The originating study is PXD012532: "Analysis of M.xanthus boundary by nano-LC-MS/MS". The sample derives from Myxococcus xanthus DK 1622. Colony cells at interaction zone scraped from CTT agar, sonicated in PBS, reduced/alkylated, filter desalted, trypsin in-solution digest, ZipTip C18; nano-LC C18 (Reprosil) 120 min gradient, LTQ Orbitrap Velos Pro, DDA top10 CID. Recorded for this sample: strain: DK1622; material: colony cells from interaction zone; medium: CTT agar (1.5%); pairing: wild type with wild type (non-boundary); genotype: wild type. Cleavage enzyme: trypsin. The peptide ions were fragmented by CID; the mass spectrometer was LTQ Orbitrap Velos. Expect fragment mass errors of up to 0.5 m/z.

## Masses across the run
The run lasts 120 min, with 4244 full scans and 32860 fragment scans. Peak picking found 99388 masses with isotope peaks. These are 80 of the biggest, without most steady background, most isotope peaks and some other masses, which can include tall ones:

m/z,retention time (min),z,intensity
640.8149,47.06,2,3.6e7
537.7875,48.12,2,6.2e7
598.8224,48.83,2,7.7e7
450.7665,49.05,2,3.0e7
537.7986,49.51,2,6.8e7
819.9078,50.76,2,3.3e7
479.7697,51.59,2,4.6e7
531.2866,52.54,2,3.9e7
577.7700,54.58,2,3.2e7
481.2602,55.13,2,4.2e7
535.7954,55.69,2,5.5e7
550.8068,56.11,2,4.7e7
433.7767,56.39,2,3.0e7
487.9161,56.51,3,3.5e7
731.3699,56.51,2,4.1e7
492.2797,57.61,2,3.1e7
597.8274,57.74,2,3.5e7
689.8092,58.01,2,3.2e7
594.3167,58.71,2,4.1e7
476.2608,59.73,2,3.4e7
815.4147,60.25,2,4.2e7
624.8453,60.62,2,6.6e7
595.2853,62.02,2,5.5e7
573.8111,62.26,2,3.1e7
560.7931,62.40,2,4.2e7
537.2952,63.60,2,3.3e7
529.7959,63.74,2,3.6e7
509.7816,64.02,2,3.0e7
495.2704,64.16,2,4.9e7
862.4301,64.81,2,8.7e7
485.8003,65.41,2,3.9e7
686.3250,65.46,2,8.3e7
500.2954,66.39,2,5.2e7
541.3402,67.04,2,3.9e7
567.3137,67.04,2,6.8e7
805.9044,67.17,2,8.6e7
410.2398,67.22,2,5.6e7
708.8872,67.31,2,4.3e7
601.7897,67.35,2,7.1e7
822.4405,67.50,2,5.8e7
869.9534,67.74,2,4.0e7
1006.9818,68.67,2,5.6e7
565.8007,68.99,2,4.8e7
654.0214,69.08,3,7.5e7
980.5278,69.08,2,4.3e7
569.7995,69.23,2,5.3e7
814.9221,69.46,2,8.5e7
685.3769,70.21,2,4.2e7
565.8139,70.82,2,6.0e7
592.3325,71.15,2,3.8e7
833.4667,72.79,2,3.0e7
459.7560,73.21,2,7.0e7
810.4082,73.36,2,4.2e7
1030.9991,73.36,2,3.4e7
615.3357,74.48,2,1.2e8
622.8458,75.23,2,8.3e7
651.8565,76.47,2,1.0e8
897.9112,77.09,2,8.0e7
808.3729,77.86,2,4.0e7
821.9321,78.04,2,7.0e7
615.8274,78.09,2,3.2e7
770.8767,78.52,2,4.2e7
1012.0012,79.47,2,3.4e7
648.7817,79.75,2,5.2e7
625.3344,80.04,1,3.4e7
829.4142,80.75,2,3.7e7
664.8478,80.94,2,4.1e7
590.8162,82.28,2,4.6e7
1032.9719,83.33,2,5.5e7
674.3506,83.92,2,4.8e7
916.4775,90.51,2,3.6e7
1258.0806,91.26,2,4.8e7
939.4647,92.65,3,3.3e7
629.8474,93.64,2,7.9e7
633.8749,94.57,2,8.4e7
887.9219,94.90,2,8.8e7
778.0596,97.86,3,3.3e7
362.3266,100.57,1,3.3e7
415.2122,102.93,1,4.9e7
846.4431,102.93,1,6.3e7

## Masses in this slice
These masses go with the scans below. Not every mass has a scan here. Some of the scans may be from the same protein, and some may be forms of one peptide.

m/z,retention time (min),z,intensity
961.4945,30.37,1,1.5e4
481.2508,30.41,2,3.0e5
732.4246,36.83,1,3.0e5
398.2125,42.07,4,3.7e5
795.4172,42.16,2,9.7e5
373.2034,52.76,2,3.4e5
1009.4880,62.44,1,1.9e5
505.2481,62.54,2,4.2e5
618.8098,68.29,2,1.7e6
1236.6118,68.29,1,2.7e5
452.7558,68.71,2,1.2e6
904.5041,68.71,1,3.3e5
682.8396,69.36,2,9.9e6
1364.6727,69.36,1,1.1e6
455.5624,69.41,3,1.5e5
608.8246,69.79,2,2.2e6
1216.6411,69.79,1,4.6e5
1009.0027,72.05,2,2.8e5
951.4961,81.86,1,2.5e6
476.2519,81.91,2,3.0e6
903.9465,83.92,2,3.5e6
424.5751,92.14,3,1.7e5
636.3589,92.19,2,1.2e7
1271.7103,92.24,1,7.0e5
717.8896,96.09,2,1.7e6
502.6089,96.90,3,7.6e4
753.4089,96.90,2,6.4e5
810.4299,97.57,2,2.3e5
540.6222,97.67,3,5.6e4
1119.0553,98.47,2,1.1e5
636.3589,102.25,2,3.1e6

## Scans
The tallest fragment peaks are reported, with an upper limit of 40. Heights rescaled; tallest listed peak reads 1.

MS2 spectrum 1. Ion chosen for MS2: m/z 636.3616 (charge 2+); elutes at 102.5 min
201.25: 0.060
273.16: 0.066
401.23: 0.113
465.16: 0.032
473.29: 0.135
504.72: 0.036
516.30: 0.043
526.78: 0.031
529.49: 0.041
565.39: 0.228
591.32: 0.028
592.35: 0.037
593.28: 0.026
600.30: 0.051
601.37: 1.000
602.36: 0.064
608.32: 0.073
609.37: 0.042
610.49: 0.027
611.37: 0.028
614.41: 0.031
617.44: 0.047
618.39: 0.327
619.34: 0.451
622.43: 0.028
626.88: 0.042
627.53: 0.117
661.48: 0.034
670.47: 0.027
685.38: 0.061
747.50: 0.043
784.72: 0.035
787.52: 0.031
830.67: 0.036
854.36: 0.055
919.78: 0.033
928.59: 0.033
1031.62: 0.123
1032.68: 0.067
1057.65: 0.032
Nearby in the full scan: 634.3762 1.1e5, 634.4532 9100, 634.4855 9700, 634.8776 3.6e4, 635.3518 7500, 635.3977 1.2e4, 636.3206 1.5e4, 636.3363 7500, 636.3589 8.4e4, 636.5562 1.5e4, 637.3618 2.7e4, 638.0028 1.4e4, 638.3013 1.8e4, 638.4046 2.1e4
Call: AAPLGFLEAVAGR
Confidence in the match: 0.55
Annotated peaks: 565.39 [y11(2+)], 473.29 [y5], 627.53 [prec-18(2+)], 670.47 [b7]

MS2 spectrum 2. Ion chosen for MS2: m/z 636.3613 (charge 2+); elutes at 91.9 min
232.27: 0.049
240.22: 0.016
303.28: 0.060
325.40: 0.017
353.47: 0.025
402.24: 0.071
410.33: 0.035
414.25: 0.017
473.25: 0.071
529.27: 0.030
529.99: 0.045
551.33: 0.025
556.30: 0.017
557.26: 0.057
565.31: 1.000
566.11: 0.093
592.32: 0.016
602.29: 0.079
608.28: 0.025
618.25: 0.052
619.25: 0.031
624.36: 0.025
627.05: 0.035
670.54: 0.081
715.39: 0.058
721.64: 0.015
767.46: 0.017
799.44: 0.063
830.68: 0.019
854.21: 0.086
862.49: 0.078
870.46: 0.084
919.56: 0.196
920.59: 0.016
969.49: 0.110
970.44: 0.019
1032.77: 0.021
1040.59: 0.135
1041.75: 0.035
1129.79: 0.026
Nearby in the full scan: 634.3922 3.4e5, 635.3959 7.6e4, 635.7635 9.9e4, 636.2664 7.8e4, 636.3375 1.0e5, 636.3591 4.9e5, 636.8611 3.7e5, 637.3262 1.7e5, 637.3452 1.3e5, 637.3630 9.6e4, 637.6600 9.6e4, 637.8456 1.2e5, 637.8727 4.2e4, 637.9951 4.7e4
Call: AAPLGFLEAVAGR
Confidence in the match: 0.99
Annotated peaks: 565.31 [y11(2+)], 919.56 [y9], 1040.59 [b11], 969.49 [b10], 870.46 [b9], 670.54 [b7], 602.29 [y6], 862.49 [y8], 402.24 [y4], 473.25 [y5], 799.44 [b8], 303.28 [y3], 715.39 [y7], 557.26 [b6], 232.27 [y2], 410.33 [b5], 1041.75 [b11 13C], 529.27 [a6], 1129.79 [y11], 970.44 [b10 13C], 240.22 [b3], 920.59 [y9 13C]

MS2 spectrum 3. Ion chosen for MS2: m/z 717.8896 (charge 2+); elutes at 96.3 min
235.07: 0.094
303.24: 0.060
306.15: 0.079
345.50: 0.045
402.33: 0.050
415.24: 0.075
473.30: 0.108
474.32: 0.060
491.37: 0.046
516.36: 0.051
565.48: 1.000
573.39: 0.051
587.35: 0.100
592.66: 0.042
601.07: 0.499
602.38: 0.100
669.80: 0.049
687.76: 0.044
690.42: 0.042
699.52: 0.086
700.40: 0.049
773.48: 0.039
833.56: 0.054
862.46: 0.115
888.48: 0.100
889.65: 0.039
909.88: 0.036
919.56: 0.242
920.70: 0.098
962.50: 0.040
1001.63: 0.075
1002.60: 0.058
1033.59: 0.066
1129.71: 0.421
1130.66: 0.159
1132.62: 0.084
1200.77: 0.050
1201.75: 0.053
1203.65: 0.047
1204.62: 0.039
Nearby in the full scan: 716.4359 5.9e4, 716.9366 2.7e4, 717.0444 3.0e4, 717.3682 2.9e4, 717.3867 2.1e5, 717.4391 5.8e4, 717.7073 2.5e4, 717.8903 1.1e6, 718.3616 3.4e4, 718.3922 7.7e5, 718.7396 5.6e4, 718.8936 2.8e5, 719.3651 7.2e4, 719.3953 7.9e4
Compared with scan 2, the neutral mass is about 163.06 Da heavier. Shared peaks include that scan's y3, y4, y5, y6, y8, y9, y11 and y11(2+). Moved by the same mass: that scan's b5 to 573.39 (b6 here), b7 to 833.56 (b8 here), b8 to 962.50 (b9 here), b9 to 1033.59 (b10 here), b10 to 1132.62 (b11 here).
Call: YAAPLGFLEAVAGR
Confidence in the match: 0.99
Annotated peaks: 565.48 [y11(2+)], 601.07 [y12(2+)], 1129.71 [y11], 919.56 [y9], 1130.66 [y11 13C], 862.46 [y8], 473.30 [y5], 602.38 [y6], 920.70 [y9 13C], 235.07 [b2], 1132.62 [b11], 306.15 [b3], 1033.59 [b10], 303.24 [y3], 833.56 [b8], 573.39 [b6], 516.36 [b5], 1200.77 [y12], 402.33 [y4], 1203.65 [b12], 962.50 [b9], 1204.62 [b12 13C]

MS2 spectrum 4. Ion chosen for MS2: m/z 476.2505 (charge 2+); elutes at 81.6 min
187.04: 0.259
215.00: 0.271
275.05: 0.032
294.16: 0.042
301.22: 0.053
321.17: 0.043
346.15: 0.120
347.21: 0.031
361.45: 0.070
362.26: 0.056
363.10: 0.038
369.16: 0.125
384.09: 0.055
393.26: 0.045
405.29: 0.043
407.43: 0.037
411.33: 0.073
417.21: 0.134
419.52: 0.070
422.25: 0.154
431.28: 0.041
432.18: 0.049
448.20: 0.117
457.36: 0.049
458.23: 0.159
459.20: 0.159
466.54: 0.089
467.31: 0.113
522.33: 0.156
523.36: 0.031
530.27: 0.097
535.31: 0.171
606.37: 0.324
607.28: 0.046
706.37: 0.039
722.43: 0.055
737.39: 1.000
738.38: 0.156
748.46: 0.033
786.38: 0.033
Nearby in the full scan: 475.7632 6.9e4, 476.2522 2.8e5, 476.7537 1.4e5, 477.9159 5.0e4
Call: DVMAIFAGK
Confidence in the match: 0.99
Annotated peaks: 737.39 [y7], 606.37 [y6], 215.00 [b2], 187.04 [a2 or y2-17], 535.31 [y5], 738.38 [y7 13C], 422.25 [y4], 417.21 [b4], 369.16 [y7(2+)], 346.15 [b3], 467.31 [prec-18(2+)], 530.27 [b5], 607.28 [y6 13C], 405.29 [y4-17], 748.46 [b7], 275.05 [y3]

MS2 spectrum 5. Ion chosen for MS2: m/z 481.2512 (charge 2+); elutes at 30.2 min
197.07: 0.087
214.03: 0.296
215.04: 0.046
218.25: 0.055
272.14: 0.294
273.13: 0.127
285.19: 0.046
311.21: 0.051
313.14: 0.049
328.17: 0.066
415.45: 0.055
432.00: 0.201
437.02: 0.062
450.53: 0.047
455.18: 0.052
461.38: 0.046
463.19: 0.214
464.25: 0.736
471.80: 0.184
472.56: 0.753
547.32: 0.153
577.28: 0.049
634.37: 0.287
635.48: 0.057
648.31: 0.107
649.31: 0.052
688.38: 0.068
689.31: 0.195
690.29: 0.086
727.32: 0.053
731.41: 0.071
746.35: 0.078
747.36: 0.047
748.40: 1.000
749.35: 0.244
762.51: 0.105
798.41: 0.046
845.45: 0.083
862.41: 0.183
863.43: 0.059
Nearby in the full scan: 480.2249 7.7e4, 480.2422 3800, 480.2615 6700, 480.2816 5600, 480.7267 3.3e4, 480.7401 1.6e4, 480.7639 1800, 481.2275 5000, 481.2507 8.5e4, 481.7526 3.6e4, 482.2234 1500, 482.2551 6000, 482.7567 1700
Call: VNNSDTLAK
Confidence in the match: 0.99
Annotated peaks: 748.40 [y7], 472.56 [prec-18(2+)], 214.03 [b2], 634.37 [y6], 749.35 [y7 13C], 432.00 [y8(2+)], 862.41 [y8], 547.32 [y5], 197.07 [b2-17], 845.45 [y8-17], 731.41 [y7-17], 328.17 [b3], 863.43 [y8 13C], 635.48 [y6 13C], 218.25 [y2], 727.32 [b7-17], 311.21 [b3-17], 313.14 [y3-18], 798.41 [b8-17]

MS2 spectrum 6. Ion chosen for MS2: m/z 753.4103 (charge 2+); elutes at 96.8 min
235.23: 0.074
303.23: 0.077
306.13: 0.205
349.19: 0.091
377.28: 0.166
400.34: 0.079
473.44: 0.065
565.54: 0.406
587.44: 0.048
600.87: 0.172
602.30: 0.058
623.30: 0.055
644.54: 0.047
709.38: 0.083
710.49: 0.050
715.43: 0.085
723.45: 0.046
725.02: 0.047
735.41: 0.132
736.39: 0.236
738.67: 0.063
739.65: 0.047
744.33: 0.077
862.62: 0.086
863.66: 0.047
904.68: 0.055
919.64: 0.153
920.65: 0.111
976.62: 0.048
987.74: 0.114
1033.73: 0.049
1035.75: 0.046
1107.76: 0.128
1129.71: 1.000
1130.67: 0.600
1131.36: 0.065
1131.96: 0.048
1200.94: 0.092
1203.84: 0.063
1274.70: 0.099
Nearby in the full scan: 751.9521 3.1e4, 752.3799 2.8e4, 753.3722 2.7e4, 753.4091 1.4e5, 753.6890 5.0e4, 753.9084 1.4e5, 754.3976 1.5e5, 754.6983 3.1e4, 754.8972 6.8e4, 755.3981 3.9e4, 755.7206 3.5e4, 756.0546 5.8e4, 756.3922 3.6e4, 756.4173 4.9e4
Against scan 3, the neutral mass is about 71.04 Da heavier. Recurring here: scan 3's y5, y6, y8, y9, y11, y11(2+), y12 and y12(2+). Shifted by that mass: that scan's b2 to 306.13 (b3 here), b3 to 377.28 (b4 here), b5 to 587.44 (b6 here), b6 to 644.54 (b7 here), b8 to 904.68 (b9 here).
Call: AYAAPLGFLEAVAGR
Confidence in the match: 0.99
Annotated peaks: 1129.71 [y11], 1130.67 [y11 13C], 565.54 [y11(2+)], 306.13 [b3], 600.87 [y12(2+)], 377.28 [b4], 919.64 [y9], 920.65 [y9 13C], 1274.70 [b13], 1200.94 [y12], 349.19 [a4], 862.62 [y8], 715.43 [y7], 303.23 [y3], 235.23 [b2], 473.44 [y5], 1203.84 [b12], 602.30 [y6], 904.68 [b9], 1033.73 [b10], 587.44 [b6], 863.66 [y8 13C], 644.54 [b7]

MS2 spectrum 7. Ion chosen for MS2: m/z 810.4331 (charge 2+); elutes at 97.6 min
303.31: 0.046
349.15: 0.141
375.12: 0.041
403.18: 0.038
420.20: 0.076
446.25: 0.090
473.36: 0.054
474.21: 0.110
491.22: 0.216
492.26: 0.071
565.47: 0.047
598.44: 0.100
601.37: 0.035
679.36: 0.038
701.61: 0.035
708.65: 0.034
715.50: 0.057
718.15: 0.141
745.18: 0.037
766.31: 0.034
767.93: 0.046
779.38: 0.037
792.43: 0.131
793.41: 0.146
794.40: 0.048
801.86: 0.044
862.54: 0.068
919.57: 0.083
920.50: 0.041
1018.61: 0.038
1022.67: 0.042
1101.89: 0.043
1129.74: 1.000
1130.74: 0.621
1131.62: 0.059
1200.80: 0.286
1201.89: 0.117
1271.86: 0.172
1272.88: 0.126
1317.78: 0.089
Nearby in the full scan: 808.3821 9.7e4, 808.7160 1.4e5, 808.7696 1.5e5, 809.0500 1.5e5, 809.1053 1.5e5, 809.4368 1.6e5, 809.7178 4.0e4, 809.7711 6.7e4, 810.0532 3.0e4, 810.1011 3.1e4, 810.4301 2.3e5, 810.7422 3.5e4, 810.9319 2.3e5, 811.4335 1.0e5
Against scan 6, this peptide measures about 114.05 Da heavier. Shared peaks include scan 6's y3, y7, y8, y9, y11, y11(2+) and y12. Shifted by that mass: that scan's b2 to 349.15 (b3 here), b3 to 420.20 (b4 here), b4 to 491.22 (b5 here), b6 to 701.61 (b7 here), b9 to 1018.61 (b10 here).
Call: NAYAAPLGFLEAVAGR
Confidence in the match: 0.99
Annotated peaks: 1129.74 [y11], 1130.74 [y11 13C], 1200.80 [y12], 491.22 [b5], 1271.86 [y13], 718.15 [y14(2+)], 349.15 [b3], 1272.88 [y13 13C], 1201.89 [y12 13C], 474.21 [b5-17], 1317.78 [b13], 919.57 [y9], 420.20 [b4], 492.26 [b5 13C], 862.54 [y8], 715.50 [y7], 565.47 [y11(2+)], 303.31 [y3], 920.50 [y9 13C], 403.18 [b4-17], 1018.61 [b10], 701.61 [b7]

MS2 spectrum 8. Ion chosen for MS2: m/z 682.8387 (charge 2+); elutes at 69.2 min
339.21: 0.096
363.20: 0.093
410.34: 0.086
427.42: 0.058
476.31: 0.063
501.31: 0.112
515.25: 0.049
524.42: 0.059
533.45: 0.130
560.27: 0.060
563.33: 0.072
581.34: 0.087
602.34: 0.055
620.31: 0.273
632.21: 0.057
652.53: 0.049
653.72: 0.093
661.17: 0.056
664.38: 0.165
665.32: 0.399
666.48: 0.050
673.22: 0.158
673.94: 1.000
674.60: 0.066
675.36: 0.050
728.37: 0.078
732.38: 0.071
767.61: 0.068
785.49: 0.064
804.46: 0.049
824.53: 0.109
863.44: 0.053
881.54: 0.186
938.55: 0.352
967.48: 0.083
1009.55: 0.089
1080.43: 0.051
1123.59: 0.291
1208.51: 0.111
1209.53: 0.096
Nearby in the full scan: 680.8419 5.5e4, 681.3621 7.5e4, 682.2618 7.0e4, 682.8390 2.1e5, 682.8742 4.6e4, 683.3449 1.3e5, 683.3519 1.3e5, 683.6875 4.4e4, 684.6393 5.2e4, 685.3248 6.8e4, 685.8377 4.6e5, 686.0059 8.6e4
Call: QINAGGGFGSIMGR
Confidence in the match: 0.99
Annotated peaks: 673.94 [prec-18(2+)], 938.55 [y10], 1123.59 [y12], 620.31 [y6], 881.54 [y9], 824.53 [y8], 339.21 [b3-17], 363.20 [y3], 1009.55 [y11], 581.34 [b7-17], 410.34 [b4-17], 728.37 [b8-17], 563.33 [y5], 785.49 [b9-17], 476.31 [y4], 524.42 [b6-17], 427.42 [b4], 602.34 [y6-18], 863.44 [y9-18]

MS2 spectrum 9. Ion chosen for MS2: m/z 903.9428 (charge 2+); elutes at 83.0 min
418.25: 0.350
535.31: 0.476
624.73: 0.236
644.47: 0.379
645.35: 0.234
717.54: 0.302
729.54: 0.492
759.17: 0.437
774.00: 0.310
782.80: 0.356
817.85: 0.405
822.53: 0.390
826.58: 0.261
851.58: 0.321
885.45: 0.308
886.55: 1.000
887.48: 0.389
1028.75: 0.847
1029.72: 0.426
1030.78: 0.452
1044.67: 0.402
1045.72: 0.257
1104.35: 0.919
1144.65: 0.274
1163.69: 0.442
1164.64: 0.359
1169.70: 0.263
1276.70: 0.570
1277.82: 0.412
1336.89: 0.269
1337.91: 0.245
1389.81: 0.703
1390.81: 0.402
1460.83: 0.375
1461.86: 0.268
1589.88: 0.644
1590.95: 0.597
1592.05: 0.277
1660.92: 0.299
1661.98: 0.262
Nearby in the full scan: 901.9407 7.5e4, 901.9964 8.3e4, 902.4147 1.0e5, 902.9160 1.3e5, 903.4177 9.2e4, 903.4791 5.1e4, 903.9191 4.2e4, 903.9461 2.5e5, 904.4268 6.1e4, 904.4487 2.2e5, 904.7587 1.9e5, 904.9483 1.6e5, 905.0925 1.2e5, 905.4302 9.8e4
Call: NEQYEDLRDIIAEAK
Confidence in the match: 0.99
Annotated peaks: 1028.75 [y9], 1389.81 [b11], 1589.88 [b13], 1590.95 [b13 13C], 1276.70 [b10], 535.31 [b4], 1163.69 [b9], 1029.72 [y9 13C], 1277.82 [b10 13C], 1390.81 [b11 13C], 644.47 [y6], 1460.83 [b12], 1164.64 [b9 13C], 782.80 [y13(2+)], 418.25 [y4], 1660.92 [b14], 1461.86 [b12 13C], 1661.98 [b14 13C]

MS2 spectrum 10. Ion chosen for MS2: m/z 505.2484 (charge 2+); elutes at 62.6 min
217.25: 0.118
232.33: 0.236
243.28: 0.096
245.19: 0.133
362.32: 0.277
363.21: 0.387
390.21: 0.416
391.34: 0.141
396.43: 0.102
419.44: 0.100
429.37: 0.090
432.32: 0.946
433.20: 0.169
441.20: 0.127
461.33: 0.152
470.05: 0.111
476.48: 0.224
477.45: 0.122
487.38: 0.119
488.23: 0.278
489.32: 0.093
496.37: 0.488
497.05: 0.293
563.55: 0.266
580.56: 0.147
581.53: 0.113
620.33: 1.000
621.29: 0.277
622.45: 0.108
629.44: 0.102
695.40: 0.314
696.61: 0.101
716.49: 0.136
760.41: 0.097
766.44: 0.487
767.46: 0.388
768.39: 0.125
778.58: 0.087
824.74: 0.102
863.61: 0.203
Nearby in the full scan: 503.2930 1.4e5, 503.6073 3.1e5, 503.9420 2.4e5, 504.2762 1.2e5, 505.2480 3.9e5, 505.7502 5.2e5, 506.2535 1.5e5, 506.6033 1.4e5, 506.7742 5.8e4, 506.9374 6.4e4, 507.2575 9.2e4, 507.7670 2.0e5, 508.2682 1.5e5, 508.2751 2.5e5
Relative to scan 8, this peptide measures about 355.18 Da lighter. Recurring here: that scan's y3, y4 and y6.
Call: AGGGFGSIMGR
Confidence in the match: 0.99
Annotated peaks: 620.33 [y6], 496.37 [prec-18(2+)], 390.21 [b5], 767.46 [y7], 363.21 [y3], 621.29 [y6 13C], 232.33 [y2], 476.48 [y4], 391.34 [b5 13C], 768.39 [y7 13C], 470.05 [y10(2+)], 629.44 [b8-18], 760.41 [b9-18], 243.28 [b4]

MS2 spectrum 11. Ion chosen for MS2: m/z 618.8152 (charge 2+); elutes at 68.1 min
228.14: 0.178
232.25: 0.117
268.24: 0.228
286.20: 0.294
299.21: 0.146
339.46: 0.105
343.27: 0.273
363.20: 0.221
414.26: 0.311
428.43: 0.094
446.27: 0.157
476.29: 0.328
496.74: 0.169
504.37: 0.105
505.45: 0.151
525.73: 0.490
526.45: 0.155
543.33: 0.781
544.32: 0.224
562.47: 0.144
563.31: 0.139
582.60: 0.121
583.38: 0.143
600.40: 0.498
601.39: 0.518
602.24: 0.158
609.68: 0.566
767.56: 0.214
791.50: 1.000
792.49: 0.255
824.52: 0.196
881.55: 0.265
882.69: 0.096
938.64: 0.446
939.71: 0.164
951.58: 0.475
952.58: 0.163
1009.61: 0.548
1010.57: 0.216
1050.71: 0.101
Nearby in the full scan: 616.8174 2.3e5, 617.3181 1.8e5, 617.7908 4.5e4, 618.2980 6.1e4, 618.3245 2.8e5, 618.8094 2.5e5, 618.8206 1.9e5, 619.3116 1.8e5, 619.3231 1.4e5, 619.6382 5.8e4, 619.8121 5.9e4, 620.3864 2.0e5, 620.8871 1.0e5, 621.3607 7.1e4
Against scan 8, this peptide measures about 128.05 Da lighter. Shared peaks include scan 8's y3, y4, y8, y9, y10 and y11. Moved by the same mass: that scan's b4 to 299.21 (b3 here).
Call: INAGGGFGSIMGR
Confidence in the match: 0.99
Annotated peaks: 609.68 [prec-18(2+)], 1009.61 [y11], 600.40 [b7-17], 938.64 [y10], 476.29 [y4], 881.55 [y9], 363.20 [y3], 1010.57 [y11 13C], 767.56 [y7], 824.52 [y8], 228.14 [b2], 939.71 [y10 13C], 505.45 [y11(2+)], 299.21 [b3], 562.47 [y12(2+)], 232.25 [y2], 339.46 [b4-17], 882.69 [y9 13C]

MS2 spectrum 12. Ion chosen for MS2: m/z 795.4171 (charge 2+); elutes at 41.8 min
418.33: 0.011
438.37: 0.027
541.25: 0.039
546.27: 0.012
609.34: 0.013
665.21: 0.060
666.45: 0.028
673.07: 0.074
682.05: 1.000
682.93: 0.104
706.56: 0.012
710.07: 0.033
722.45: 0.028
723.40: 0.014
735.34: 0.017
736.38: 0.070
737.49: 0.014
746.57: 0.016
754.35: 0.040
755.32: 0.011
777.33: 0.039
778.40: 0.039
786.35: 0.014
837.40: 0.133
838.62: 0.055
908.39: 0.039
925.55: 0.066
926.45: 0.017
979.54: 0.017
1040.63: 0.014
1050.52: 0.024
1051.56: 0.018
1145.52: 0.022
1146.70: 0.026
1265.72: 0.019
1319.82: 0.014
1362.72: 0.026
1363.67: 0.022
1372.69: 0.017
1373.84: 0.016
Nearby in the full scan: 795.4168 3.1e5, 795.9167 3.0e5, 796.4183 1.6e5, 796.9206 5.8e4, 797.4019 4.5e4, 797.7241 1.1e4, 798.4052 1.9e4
Call: VKPPQDHIEQAEAK
Confidence in the match: 0.99
Annotated peaks: 682.05 [y12(2+)], 673.07 [y12-18(2+)], 925.55 [y8], 908.39 [y8-17], 722.45 [b13(2+)], 1362.72 [y12], 1363.67 [y12 13C], 1372.69 [b12], 926.45 [y8 13C], 1373.84 [b12 13C]

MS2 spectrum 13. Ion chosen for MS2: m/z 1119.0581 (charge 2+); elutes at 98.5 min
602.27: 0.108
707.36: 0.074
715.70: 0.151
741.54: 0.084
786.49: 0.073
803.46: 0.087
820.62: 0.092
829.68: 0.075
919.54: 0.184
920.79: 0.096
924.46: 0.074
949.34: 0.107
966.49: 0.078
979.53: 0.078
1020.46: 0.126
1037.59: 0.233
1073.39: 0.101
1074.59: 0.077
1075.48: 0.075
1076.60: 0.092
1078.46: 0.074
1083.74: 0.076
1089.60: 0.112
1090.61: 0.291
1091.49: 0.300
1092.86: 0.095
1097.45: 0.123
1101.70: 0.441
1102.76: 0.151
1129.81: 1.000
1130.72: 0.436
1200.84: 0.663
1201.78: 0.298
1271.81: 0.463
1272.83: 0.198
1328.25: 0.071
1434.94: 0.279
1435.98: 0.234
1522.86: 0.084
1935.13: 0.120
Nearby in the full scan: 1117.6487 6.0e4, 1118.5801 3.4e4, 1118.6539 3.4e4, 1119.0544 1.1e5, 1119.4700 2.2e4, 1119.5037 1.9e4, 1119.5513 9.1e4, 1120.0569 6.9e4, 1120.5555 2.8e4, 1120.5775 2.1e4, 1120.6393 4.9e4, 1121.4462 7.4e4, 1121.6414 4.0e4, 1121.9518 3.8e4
Compared with scan 7, this peptide measures about 617.25 Da heavier. Recurring here: scan 7's y7, y11, y12 and y13. Shifted by that mass: that scan's b3 to 966.49 (b9 here), b4 to 1037.59 (b10 here), b13 to 1935.13 (b19 here).
Call: AIESGC(cam)NAYAAPLGFLEAVAGR
Confidence in the match: 0.90
Annotated peaks: 1129.81 [y11], 1200.84 [y12], 1271.81 [y13], 1130.72 [y11 13C], 1201.78 [y12 13C], 1090.61 [b11-18], 1434.94 [y14], 1435.98 [y14 13C], 1037.59 [b10], 1272.83 [y13 13C], 715.70 [y7], 1020.46 [b10-17], 1935.13 [b19], 803.46 [b8], 1522.86 [b15], 966.49 [b9], 1083.74 [y21(2+)], 786.49 [b8-17]

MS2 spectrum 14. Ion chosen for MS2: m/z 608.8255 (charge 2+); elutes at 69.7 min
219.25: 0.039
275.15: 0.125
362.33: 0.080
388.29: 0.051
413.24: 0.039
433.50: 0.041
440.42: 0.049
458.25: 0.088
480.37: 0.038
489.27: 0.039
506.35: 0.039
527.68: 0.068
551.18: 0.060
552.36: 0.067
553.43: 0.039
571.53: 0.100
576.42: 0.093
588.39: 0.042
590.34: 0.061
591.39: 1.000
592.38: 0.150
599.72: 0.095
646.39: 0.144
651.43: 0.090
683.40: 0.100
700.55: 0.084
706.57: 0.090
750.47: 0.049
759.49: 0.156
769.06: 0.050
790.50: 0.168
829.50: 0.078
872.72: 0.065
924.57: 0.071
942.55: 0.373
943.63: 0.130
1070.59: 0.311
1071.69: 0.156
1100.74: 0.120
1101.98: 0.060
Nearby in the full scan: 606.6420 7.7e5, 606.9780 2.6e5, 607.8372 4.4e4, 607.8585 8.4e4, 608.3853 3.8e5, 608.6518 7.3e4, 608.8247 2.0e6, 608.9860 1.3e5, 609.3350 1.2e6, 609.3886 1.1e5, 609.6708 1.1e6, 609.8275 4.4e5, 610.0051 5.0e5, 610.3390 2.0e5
Call: GTDALLEEIKQ
Confidence in the match: 0.99
Annotated peaks: 942.55 [b9], 1070.59 [b10], 759.49 [y6], 1071.69 [b10 13C], 646.39 [y5], 943.63 [y8], 275.15 [y2], 571.53 [y10-18(2+) or b6], 683.40 [b7-17], 599.72 [prec-18(2+)], 458.25 [b5], 700.55 [b7], 829.50 [b8], 924.57 [b9-18], 872.72 [y7], 388.29 [y3], 440.42 [b5-18]

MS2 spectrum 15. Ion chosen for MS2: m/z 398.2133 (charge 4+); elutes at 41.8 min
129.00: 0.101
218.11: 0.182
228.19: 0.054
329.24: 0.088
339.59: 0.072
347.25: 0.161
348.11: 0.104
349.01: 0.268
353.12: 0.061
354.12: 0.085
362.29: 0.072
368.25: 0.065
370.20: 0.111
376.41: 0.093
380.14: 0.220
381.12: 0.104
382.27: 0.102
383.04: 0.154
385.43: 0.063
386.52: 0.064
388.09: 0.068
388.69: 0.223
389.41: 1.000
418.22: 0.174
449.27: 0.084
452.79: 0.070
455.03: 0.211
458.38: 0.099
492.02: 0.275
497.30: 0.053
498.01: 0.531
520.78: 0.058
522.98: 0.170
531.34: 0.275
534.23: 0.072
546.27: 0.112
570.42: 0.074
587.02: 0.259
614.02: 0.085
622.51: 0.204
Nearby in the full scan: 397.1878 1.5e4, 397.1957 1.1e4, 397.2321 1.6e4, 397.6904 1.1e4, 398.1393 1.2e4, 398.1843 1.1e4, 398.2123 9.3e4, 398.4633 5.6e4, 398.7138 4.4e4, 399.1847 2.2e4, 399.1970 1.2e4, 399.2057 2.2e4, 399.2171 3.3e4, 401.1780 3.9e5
Call: VKPPQDHIEQAEAK
Confidence in the match: 0.99
Annotated peaks: 498.01 [y13(3+)], 349.01 [b9(3+)], 587.02 [b10(2+)], 622.51 [b11(2+)], 218.11 [y2], 418.22 [y4], 522.98 [b9(2+)], 347.25 [y3], 546.27 [y5], 129.00 [y1-18], 458.38 [b8(2+) or b12(3+)], 520.78 [y9(2+)], 228.19 [b2]

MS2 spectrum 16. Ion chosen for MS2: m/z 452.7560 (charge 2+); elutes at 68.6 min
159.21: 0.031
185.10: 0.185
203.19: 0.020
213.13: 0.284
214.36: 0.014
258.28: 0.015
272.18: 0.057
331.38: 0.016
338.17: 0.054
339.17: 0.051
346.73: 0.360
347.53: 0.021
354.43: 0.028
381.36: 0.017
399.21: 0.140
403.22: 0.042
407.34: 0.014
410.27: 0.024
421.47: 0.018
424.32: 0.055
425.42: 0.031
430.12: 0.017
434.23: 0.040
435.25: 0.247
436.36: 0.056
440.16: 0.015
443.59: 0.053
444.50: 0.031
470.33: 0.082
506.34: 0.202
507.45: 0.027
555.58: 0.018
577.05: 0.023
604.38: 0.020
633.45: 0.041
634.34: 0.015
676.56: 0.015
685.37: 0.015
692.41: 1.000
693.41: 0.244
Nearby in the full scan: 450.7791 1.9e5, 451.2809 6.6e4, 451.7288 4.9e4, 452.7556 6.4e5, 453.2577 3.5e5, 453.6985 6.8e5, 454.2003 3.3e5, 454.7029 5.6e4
Call: VLWAYPR
Confidence in the match: 0.99
Annotated peaks: 692.41 [y5], 346.73 [y5(2+)], 213.13 [b2], 435.25 [y3], 693.41 [y5 13C], 506.34 [y4], 185.10 [a2], 399.21 [b3], 470.33 [b4], 272.18 [y2], 436.36 [y3 13C], 403.22 [y6(2+)], 633.45 [b5], 159.21 [W immonium], 507.45 [y4 13C], 634.34 [b5 13C]

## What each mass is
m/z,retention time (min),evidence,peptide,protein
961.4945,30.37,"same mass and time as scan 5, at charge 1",VNNSDTLAK,fructose-bisphosphate aldolase (Q1D5Z8)
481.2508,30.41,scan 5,VNNSDTLAK,fructose-bisphosphate aldolase (Q1D5Z8)
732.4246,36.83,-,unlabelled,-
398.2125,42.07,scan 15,VKPPQDHIEQAEAK,fructose-bisphosphate aldolase (Q1D5Z8)
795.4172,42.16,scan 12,VKPPQDHIEQAEAK,fructose-bisphosphate aldolase (Q1D5Z8)
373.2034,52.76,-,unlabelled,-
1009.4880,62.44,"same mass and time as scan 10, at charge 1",AGGGFGSIMGR,fructose-bisphosphate aldolase (Q1D5Z8)
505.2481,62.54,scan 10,AGGGFGSIMGR,fructose-bisphosphate aldolase (Q1D5Z8)
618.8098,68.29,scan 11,INAGGGFGSIMGR,fructose-bisphosphate aldolase (Q1D5Z8)
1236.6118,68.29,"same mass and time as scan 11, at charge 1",INAGGGFGSIMGR,fructose-bisphosphate aldolase (Q1D5Z8)
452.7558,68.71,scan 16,VLWAYPR,fructose-bisphosphate aldolase (Q1D5Z8)
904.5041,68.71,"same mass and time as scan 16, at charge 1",VLWAYPR,fructose-bisphosphate aldolase (Q1D5Z8)
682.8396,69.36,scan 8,QINAGGGFGSIMGR,fructose-bisphosphate aldolase (Q1D5Z8)
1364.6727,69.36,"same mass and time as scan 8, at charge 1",QINAGGGFGSIMGR,fructose-bisphosphate aldolase (Q1D5Z8)
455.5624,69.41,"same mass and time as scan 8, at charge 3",QINAGGGFGSIMGR,fructose-bisphosphate aldolase (Q1D5Z8)
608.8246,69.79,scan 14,GTDALLEEIKQ,fructose-bisphosphate aldolase (Q1D5Z8)
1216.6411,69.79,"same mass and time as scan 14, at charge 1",GTDALLEEIKQ,fructose-bisphosphate aldolase (Q1D5Z8)
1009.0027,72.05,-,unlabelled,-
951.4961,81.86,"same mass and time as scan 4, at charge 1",DVMAIFAGK,fructose-bisphosphate aldolase (Q1D5Z8)
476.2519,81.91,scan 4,DVMAIFAGK,fructose-bisphosphate aldolase (Q1D5Z8)
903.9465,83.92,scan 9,NEQYEDLRDIIAEAK,fructose-bisphosphate aldolase (Q1D5Z8)
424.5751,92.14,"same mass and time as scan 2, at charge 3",AAPLGFLEAVAGR,fructose-bisphosphate aldolase (Q1D5Z8)
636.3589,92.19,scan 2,AAPLGFLEAVAGR,fructose-bisphosphate aldolase (Q1D5Z8)
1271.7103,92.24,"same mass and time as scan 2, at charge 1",AAPLGFLEAVAGR,fructose-bisphosphate aldolase (Q1D5Z8)
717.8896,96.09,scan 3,YAAPLGFLEAVAGR,fructose-bisphosphate aldolase (Q1D5Z8)
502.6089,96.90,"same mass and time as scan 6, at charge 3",AYAAPLGFLEAVAGR,fructose-bisphosphate aldolase (Q1D5Z8)
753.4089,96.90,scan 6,AYAAPLGFLEAVAGR,fructose-bisphosphate aldolase (Q1D5Z8)
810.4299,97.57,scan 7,NAYAAPLGFLEAVAGR,fructose-bisphosphate aldolase (Q1D5Z8)
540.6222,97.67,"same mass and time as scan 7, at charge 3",NAYAAPLGFLEAVAGR,fructose-bisphosphate aldolase (Q1D5Z8)
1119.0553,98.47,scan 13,AIESGC(cam)NAYAAPLGFLEAVAGR,fructose-bisphosphate aldolase (Q1D5Z8)
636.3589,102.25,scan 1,AAPLGFLEAVAGR (uncertain),"fructose-bisphosphate aldolase (Q1D5Z8), if the peptide is right"

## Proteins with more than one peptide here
- Scans 2, 3, 4, 5, 6, 7, 8, 9, 10, 11, 12, 13, 14, 15 and 16: 14 peptides of fructose-bisphosphate aldolase (MXAN_3743, Q1D5Z8). These scans cover residues 90-111, 122-130, 165-179, 186-192, 223-236, 276-299 and 315-323 of its 324 residues. Scan 1 may belong here too.